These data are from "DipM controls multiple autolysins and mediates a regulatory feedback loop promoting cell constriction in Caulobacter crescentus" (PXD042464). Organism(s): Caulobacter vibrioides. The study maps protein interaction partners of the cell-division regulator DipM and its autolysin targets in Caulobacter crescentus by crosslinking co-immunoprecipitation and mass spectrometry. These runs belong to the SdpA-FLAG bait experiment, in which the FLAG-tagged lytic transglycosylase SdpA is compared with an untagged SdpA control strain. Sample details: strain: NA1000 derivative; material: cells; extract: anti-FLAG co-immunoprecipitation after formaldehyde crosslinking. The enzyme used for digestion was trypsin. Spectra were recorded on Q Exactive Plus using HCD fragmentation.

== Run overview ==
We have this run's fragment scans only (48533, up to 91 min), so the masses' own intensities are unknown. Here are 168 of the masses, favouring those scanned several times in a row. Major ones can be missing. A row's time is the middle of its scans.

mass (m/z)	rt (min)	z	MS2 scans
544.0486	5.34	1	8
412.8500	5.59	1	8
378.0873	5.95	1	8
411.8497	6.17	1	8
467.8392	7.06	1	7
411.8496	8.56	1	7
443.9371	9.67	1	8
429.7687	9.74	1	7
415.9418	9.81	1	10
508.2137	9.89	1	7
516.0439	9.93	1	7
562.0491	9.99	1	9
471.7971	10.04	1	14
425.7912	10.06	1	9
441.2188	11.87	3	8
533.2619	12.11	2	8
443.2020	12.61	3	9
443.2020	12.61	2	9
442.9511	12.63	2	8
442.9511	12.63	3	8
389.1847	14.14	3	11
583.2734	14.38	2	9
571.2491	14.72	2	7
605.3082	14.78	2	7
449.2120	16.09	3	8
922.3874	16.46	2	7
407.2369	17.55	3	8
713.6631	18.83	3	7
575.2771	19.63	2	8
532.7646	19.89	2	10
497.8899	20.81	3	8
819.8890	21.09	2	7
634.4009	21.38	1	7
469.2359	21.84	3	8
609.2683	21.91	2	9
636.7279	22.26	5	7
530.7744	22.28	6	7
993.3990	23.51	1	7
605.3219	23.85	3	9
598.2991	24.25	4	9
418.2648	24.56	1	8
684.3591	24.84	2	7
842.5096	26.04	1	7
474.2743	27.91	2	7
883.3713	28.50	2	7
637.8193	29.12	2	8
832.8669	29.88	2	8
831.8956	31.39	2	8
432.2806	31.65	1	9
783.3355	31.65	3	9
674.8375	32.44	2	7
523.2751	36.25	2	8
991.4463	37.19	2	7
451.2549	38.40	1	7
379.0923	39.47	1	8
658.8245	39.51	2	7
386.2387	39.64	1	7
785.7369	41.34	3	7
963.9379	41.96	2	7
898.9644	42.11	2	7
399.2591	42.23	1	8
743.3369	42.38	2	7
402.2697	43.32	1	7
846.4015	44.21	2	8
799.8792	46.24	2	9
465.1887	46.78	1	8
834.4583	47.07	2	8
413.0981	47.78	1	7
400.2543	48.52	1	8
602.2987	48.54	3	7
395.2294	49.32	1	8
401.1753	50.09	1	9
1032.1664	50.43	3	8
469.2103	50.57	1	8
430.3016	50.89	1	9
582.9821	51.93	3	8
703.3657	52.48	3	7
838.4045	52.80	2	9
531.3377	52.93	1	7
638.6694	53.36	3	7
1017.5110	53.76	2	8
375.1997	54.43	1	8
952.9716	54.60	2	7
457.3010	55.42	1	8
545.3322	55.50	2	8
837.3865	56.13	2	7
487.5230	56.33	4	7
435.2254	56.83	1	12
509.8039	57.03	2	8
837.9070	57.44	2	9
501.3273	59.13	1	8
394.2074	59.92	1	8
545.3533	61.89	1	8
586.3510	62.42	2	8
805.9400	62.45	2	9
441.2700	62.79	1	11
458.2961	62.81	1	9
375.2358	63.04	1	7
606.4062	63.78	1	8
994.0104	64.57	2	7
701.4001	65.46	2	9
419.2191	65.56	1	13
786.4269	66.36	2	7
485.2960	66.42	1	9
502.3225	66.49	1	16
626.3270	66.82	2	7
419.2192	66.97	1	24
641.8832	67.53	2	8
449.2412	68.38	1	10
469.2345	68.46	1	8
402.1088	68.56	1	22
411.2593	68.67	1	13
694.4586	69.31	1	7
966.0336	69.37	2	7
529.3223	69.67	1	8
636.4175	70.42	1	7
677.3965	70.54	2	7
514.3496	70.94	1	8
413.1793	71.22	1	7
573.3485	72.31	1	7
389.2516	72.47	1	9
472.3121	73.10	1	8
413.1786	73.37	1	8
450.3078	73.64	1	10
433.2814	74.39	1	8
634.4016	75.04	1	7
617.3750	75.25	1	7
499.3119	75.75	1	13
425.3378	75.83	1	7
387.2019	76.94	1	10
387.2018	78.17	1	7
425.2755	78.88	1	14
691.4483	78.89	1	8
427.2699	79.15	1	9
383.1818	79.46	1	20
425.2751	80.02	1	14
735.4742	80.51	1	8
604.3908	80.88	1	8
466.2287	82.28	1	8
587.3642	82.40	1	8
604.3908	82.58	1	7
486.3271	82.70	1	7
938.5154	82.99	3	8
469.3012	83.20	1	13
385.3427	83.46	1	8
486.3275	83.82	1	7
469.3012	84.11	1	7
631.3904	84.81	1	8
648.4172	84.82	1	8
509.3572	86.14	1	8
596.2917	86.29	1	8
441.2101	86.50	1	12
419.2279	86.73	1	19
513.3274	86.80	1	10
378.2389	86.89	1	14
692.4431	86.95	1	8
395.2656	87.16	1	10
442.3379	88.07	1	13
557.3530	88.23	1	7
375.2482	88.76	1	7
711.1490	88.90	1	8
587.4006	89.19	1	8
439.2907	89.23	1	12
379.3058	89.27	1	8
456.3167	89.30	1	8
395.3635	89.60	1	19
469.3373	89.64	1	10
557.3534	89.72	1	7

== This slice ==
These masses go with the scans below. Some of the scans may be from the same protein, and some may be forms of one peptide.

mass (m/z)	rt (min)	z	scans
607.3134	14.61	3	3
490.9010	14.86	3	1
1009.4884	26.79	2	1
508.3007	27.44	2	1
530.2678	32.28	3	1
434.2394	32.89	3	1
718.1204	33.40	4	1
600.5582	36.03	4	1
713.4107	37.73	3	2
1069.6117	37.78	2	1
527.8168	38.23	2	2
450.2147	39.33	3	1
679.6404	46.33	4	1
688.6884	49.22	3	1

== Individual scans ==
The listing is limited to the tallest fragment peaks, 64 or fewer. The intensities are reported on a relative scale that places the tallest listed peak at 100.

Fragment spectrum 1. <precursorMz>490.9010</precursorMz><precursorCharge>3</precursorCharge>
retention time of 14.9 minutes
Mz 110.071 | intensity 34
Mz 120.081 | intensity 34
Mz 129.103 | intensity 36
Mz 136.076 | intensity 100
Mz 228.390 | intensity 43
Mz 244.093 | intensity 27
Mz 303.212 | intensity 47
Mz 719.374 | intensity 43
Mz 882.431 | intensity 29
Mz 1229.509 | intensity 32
Interpreted peaks: 303.212 -> y2 +KR; 719.374 -> y6; 882.431 -> y7 +Y; 244.093 -> internal-DQ; 136.076 -> immonium Y
Putative IDs:
1. VDQM(+15.99)VYSVDDKR (prob. 0.90)

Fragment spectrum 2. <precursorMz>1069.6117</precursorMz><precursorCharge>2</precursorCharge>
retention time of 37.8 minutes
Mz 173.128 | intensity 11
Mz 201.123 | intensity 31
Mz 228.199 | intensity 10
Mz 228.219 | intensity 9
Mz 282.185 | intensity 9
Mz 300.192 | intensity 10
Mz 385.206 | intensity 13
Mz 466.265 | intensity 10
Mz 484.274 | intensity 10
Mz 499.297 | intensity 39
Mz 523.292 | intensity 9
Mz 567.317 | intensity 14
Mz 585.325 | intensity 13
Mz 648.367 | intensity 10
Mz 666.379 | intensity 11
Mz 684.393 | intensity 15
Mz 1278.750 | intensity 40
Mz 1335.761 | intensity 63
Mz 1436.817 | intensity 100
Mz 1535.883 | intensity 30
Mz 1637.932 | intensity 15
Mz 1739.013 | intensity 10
Interpreted peaks: 499.297 -> y4; 1278.750 -> y12; 1335.761 -> y13 +G; 1436.817 -> y14 +T; 1535.883 -> y15 +V; 201.123 -> b2 +TV; 300.192 -> b3 +V; 282.185 -> b3-H2O; 484.274 -> b5-H2O; 585.325 -> b6-H2O; 684.393 -> b7-H2O; 173.128 -> a2
Putative IDs:
1. TVVTTTVTGPVVEVAGKPQVR (prob. 0.90)

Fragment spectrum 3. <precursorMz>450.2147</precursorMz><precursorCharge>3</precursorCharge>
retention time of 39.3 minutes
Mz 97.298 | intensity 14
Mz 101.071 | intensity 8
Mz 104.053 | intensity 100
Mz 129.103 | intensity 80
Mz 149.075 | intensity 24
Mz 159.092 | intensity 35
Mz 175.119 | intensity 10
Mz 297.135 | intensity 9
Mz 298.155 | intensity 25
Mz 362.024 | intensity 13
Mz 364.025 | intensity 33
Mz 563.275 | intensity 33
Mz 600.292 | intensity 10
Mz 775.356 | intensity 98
Interpreted peaks: 175.119 -> y1 +R; 563.275 -> y4 +WAM; 775.356 -> y6 +PD; 600.292 -> y9-H2O^2+; 101.071 -> immonium Q; 104.053 -> immonium M; 159.092 -> immonium W
Putative IDs:
1. MQWKPDWAMR (prob. 0.90)

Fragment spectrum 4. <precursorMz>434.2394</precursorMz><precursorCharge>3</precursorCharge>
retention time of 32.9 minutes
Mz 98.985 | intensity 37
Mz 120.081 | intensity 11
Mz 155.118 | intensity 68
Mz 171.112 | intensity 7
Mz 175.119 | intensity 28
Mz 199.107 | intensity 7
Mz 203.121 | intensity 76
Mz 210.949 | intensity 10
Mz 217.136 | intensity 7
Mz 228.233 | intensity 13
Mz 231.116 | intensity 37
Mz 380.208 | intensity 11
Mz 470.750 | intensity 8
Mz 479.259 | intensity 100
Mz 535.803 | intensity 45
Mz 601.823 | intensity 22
Interpreted peaks: 175.119 -> y1 +R; 380.208 -> y6^2+; 479.259 -> y8^2+ +PT; 535.803 -> y9^2+ +L; 231.116 -> b2 +VM; 470.750 -> y8-NH3^2+; 203.121 -> a2; 171.112 -> internal-LG; 199.107 -> internal-PT
Putative IDs:
1. VMLPTLGEERR (prob. 0.90)

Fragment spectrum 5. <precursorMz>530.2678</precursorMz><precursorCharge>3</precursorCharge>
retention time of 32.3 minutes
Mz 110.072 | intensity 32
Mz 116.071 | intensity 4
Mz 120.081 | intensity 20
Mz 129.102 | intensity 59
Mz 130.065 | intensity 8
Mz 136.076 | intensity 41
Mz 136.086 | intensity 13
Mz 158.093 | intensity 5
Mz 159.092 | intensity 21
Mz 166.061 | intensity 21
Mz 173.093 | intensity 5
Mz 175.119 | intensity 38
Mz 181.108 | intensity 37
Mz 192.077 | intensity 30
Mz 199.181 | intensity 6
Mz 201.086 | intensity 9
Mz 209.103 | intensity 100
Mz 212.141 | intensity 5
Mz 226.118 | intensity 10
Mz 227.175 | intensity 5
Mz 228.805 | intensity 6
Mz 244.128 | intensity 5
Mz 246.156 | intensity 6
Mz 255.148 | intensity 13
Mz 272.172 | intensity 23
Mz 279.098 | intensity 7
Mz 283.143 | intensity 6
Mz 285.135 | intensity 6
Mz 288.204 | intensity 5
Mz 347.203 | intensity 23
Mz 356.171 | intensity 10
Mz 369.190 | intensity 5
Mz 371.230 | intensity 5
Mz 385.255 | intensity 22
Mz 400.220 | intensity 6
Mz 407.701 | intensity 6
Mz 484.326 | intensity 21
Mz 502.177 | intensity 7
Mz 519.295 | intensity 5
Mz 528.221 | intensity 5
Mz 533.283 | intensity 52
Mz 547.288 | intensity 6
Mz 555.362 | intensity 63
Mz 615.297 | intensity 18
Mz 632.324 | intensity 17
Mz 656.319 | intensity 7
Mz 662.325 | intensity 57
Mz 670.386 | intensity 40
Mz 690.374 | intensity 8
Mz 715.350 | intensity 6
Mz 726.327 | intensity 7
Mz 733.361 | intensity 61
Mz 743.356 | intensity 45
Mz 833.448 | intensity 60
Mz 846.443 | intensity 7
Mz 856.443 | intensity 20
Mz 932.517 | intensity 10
Interpreted peaks: 175.119 -> y1 +R; 246.156 -> y2 +A; 347.203 -> y3 +T; 533.283 -> y4 +W; 662.325 -> y5 +E; 733.361 -> y6 +A; 846.443 -> y7 +I; 371.230 -> b3 +KIE; 615.297 -> b5 +DE; 743.356 -> b6 +Q; 856.443 -> b7 +I; 158.093 -> y1-NH3; 715.350 -> y6-H2O; 726.327 -> b6-NH3; 502.177 -> internal-EDEQ; 159.092 -> immonium W
Putative IDs:
1. KIEDEQIAEWTAR (prob. 0.90)
Further peaks fit a co-eluting peptide: AHFGDKVYDAVIPR, charge 3, m/z 529.95; its peaks: 209.103 -> b2; 272.172 -> y2; 356.171 -> b3; 385.255 -> y3; 484.326 -> y4; 528.221 -> b5; 555.362 -> y5; 656.319 -> b6; 670.386 -> y6; 833.448 -> y7; 932.517 -> y8

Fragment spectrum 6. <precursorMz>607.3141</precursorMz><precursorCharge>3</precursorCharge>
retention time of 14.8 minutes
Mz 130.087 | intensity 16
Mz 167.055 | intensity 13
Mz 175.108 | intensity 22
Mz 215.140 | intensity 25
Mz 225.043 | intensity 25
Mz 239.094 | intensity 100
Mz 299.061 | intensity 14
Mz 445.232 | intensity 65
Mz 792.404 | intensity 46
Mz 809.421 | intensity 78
Interpreted peaks: 792.404 -> y7; 445.232 -> y8^2+ +P; 809.421 -> y15^2+; 175.108 -> a2
Putative IDs:
1. TTTTTRPATPPANTYAR (prob. 0.60)
2. another sequence or form (prob. 0.40)

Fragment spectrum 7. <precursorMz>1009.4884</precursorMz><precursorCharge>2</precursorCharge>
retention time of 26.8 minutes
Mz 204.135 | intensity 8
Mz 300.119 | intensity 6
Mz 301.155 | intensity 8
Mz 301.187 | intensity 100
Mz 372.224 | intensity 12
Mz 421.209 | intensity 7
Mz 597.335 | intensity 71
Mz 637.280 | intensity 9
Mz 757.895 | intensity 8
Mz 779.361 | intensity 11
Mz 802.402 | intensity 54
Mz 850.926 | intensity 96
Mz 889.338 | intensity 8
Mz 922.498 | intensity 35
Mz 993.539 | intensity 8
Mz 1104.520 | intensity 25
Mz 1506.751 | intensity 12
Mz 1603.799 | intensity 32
Interpreted peaks: 204.135 -> y2 +GK; 301.187 -> y3 +P; 372.224 -> y4 +A; 597.335 -> y7 +PGA; 922.498 -> y10 +PEV; 993.539 -> y11 +A; 1506.751 -> y16; 1603.799 -> y17 +P; 802.402 -> y17^2+; 850.926 -> y18^2+ +P; 300.119 -> b3-H2O; 421.209 -> internal-PPPE; 637.280 -> internal-PPPETD
Putative IDs:
1. TDTPPPETDAAPEVPGAAPGK (prob. 0.90)

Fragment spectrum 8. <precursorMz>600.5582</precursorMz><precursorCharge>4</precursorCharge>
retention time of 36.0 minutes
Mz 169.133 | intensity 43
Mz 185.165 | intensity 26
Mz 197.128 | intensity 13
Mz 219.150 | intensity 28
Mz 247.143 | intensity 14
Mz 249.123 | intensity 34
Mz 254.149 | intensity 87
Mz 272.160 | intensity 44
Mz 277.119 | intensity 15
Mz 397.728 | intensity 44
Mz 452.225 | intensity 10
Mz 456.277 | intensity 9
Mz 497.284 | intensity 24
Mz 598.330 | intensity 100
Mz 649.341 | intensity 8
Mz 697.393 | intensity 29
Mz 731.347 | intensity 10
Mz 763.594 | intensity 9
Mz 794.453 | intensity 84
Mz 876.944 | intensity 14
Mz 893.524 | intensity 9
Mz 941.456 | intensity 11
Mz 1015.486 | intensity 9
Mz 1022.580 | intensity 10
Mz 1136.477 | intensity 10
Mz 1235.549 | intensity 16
Interpreted peaks: 497.284 -> y5; 598.330 -> y6 +T; 697.393 -> y7 +V; 794.453 -> y8 +P; 397.728 -> y8^2+; 893.524 -> y9 +V; 1022.580 -> y10 +E; 876.944 -> y17^2+; 941.456 -> y18^2+ +E; 272.160 -> b3 +GTI; 254.149 -> b3-H2O; 169.133 -> internal-VP-CO; 197.128 -> internal-VP; 219.150 -> internal-VF-CO; 247.143 -> internal-VF; 249.123 -> internal-FE-CO; 277.119 -> internal-FE
Putative IDs:
1. GTIVFEDEDGSKVEVPVTGGHVK (prob. 0.90)

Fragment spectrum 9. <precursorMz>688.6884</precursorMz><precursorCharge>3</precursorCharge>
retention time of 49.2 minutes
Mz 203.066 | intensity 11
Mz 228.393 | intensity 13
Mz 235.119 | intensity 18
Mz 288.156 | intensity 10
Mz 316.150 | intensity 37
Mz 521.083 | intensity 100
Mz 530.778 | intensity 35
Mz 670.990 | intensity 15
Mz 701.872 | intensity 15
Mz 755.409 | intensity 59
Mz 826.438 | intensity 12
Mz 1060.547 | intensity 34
Interpreted peaks: 826.438 -> y8; 1060.547 -> y10 +PH; 530.778 -> y10^2+; 701.872 -> y14^2+; 203.066 -> b2 +SD; 316.150 -> b3 +L; 288.156 -> a3; 235.119 -> internal-PH
Putative IDs:
1. SDLFQAAGLTPHAPSPLADR (prob. 0.90)

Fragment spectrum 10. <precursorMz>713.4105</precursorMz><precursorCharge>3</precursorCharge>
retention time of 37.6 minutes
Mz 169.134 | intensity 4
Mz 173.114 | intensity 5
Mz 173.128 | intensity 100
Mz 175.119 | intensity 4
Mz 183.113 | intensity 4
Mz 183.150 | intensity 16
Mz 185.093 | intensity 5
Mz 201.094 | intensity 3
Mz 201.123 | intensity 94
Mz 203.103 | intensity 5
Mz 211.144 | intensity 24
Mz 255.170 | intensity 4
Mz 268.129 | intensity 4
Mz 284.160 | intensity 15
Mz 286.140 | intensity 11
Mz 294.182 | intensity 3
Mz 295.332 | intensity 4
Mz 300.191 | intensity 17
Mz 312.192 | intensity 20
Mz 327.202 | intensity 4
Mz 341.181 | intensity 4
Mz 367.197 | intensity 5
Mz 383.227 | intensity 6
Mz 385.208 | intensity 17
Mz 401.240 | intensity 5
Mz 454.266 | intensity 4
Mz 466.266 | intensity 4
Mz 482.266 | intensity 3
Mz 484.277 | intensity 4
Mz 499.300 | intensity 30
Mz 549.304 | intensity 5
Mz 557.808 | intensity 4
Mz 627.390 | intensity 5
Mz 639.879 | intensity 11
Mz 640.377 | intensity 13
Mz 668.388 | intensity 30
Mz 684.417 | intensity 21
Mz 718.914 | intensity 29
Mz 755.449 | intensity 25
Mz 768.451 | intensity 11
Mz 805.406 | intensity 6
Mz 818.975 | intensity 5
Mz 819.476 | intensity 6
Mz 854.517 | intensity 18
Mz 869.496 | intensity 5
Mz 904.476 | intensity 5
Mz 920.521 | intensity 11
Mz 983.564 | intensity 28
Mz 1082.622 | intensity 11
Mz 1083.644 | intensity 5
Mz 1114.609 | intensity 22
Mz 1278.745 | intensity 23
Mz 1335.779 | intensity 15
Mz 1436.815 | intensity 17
The same neutral mass as scan 2, at another charge and at about the same time. The peaks in common include scan 2's b2, b3, y4, y12, y13 and y14.
Interpreted peaks: 175.119 -> y1 +R; 499.300 -> y4 +PQV; 627.390 -> y5 +K; 684.417 -> y6 +G; 755.449 -> y7 +A; 854.517 -> y8 +V; 983.564 -> y9 +E; 1082.622 -> y10 +V; 1278.745 -> y12 +PV; 639.879 -> y12^2+; 1335.779 -> y13 +G; 668.388 -> y13^2+; 1436.815 -> y14 +T; 718.914 -> y14^2+; 768.451 -> y15^2+ +V; 818.975 -> y16^2+ +T; 869.496 -> y17^2+ +T; 201.123 -> b2 +TV; 300.191 -> b3 +V; 401.240 -> b4 +T; 482.266 -> y4-NH3; 183.113 -> b2-H2O; 383.227 -> b4-H2O; 484.277 -> b5-H2O; 173.128 -> a2; 185.093 -> internal-TT-H2O; 203.103 -> internal-TT; 640.377 -> y12^2+ 13C; 819.476 -> y16^2+ 13C
Putative IDs:
1. TVVTTTVTGPVVEVAGKPQVR (prob. 0.99)

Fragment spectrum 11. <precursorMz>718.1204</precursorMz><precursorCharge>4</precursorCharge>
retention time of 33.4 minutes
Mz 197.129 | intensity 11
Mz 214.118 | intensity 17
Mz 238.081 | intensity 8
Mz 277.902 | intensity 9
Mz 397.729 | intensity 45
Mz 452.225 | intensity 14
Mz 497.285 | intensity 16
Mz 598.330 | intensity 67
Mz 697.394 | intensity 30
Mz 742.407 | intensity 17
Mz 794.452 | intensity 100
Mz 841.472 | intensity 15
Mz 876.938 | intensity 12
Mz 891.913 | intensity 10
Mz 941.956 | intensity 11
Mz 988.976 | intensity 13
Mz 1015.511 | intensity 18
Against scan 8, this peptide measures about 470.25 Da heavier. Recurring here: that scan's y5, y6, y7, y8, y8^2+ and y17^2+. Moved by the same mass: that scan's b3 to 742.407 (b7 here).
Interpreted peaks: 497.285 -> y5; 598.330 -> y6 +T; 697.394 -> y7 +V; 794.452 -> y8 +P; 397.729 -> y8^2+; 876.938 -> y17^2+; 214.118 -> b2 +NV; 742.407 -> b7; 841.472 -> b8 +V; 988.976 -> b18^2+; 197.129 -> internal-VP
Putative IDs:
1. NVEKGTIVFEDEDGSKVEVPVTGGHVK (prob. 0.90)

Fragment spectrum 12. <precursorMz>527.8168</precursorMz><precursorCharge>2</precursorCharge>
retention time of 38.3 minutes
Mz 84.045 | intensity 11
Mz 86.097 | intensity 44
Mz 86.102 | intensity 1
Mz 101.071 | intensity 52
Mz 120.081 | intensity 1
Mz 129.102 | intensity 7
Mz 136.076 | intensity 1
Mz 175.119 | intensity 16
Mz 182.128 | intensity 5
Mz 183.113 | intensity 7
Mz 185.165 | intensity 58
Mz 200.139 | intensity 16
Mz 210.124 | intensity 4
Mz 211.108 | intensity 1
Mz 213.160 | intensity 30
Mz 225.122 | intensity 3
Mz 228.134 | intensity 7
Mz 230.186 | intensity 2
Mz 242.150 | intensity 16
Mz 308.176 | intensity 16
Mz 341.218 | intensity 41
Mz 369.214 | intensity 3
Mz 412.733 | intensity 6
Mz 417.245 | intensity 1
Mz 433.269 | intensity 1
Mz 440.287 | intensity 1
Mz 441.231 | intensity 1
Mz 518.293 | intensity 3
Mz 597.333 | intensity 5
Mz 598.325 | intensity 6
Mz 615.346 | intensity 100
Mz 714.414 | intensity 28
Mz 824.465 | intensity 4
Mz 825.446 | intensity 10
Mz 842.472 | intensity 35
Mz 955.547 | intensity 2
Interpreted peaks: 175.119 -> y1 +R; 417.245 -> y3 +LE; 518.293 -> y4 +T; 615.346 -> y5 +P; 308.176 -> y5^2+; 714.414 -> y6 +V; 842.472 -> y7 +Q; 213.160 -> b2 +VL; 341.218 -> b3 +Q; 440.287 -> b4 +V; 597.333 -> y5-H2O; 598.325 -> y5-NH3; 824.465 -> y7-H2O; 825.446 -> y7-NH3; 412.733 -> y7-H2O^2+; 185.165 -> a2; 200.139 -> internal-QV-CO; 228.134 -> internal-QV; 242.150 -> internal-LQ; 441.231 -> internal-PTLE; 84.045 -> immonium E-H2O; 86.097 -> immonium L/I; 101.071 -> immonium Q
Putative IDs:
1. VLQVPTLER (prob. 0.99)

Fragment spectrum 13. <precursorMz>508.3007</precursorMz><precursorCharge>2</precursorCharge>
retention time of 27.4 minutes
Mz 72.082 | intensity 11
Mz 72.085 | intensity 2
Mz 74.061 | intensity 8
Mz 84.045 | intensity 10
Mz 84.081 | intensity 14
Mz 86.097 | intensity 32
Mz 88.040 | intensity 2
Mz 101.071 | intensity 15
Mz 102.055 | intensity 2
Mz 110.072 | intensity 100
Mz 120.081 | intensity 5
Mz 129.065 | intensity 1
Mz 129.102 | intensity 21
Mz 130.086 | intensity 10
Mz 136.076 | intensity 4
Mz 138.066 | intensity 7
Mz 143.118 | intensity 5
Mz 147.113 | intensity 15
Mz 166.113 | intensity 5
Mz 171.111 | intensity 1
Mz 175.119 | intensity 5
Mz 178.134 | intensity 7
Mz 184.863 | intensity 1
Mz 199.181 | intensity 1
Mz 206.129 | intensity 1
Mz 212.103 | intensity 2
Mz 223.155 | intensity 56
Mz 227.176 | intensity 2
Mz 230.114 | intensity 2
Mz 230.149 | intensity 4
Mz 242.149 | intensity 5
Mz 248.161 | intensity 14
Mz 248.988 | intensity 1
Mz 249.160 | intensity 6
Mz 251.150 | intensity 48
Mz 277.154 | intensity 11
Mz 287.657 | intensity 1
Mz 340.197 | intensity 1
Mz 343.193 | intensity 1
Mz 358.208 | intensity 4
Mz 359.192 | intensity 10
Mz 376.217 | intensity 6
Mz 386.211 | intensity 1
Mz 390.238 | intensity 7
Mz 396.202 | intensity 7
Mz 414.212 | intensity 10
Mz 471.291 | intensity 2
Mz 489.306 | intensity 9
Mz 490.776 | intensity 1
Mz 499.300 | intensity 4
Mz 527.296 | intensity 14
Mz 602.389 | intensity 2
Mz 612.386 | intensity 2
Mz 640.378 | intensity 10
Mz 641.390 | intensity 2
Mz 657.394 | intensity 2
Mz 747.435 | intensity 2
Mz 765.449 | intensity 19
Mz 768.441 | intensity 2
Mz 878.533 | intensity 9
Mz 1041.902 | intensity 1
Interpreted peaks: 147.113 -> y1 +K; 248.161 -> y2 +T; 376.217 -> y3 +Q; 489.306 -> y4 +L; 602.389 -> y5 +L; 765.449 -> y6 +Y; 878.533 -> y7 +L; 251.150 -> b2 +HL; 414.212 -> b3 +Y; 527.296 -> b4 +L; 640.378 -> b5 +L; 768.441 -> b6 +Q; 129.102 -> y1-H2O; 130.086 -> y1-NH3; 230.149 -> y2-H2O; 358.208 -> y3-H2O; 359.192 -> y3-NH3; 471.291 -> y4-H2O; 747.435 -> y6-H2O; 396.202 -> b3-H2O; 223.155 -> a2; 612.386 -> a5; 499.300 -> precursor-H2O^2+; 199.181 -> internal-LL-CO; 212.103 -> internal-QT-H2O; 227.176 -> internal-LL; 230.114 -> internal-QT; 242.149 -> internal-LQ; 249.160 -> internal-LY-CO; 277.154 -> internal-LY; 390.238 -> internal-LYL; 74.061 -> immonium T; 84.045 -> immonium Q-NH3; 84.081 -> immonium K-NH3; 86.097 -> immonium L/I; 101.071 -> immonium Q; 110.072 -> immonium H; 136.076 -> immonium Y
Putative IDs:
1. HLYLLQTK (prob. 0.99)

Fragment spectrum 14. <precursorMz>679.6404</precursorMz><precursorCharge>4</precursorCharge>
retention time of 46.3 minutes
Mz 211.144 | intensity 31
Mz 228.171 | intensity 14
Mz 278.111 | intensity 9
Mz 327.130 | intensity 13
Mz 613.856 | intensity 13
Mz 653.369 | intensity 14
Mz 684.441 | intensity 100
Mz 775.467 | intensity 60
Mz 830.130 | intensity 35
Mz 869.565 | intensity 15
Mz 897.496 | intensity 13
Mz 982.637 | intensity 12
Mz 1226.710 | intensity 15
Interpreted peaks: 684.441 -> y6; 869.565 -> y8 +GK; 982.637 -> y9 +L; 1226.710 -> y11 +ED; 613.856 -> y11^2+; 775.467 -> y14^2+ +PLI; 830.130 -> y22^3+; 228.171 -> b2 +KV; 211.144 -> b2-NH3; 327.130 -> internal-PDN
Putative IDs:
1. KVPDNIENKQPLIEDLGKPLTVVR (prob. 0.90)

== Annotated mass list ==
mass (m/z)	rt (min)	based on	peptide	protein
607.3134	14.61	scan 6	TTTTTRPATPPANTYAR (uncertain)	dipM, if the peptide is right
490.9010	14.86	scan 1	VDQM(+15.99)VYSVDDKR	metG
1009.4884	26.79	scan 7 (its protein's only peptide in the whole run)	TDTPPPETDAAPEVPGAAPGK	DUF1674 domain-containing protein (A0A0H3C5Z3) (rests on one peptide)
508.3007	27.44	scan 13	HLYLLQTK	metG
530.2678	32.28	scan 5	KIEDEQIAEWTAR	metG
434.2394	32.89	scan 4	VMLPTLGEERR	lysS
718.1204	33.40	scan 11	NVEKGTIVFEDEDGSKVEVPVTGGHVK	lysS
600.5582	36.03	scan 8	GTIVFEDEDGSKVEVPVTGGHVK	lysS
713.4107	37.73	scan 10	TVVTTTVTGPVVEVAGKPQVR	dipM
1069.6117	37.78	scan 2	TVVTTTVTGPVVEVAGKPQVR	dipM
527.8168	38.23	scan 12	VLQVPTLER	lysS
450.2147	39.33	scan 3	MQWKPDWAMR	lysS
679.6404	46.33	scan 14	KVPDNIENKQPLIEDLGKPLTVVR	lysS
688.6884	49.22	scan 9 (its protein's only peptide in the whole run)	SDLFQAAGLTPHAPSPLADR	Replication-associated recombination protein A (A0A0H3C719) (rests on one peptide)

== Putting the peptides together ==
- Scans 1, 5 and 13: 3 peptides of Methionine--tRNA ligase (metG, B8H5U4). These scans cover residues 121-132, 188-195 and 552-564 of its 569 residues.
- Scans 3, 4, 8, 11, 12 and 14: 6 peptides of Lysine--tRNA ligase (lysS, B8GXH3). These scans cover residues 118-141, 200-210 and 226-271 of its 552 residues.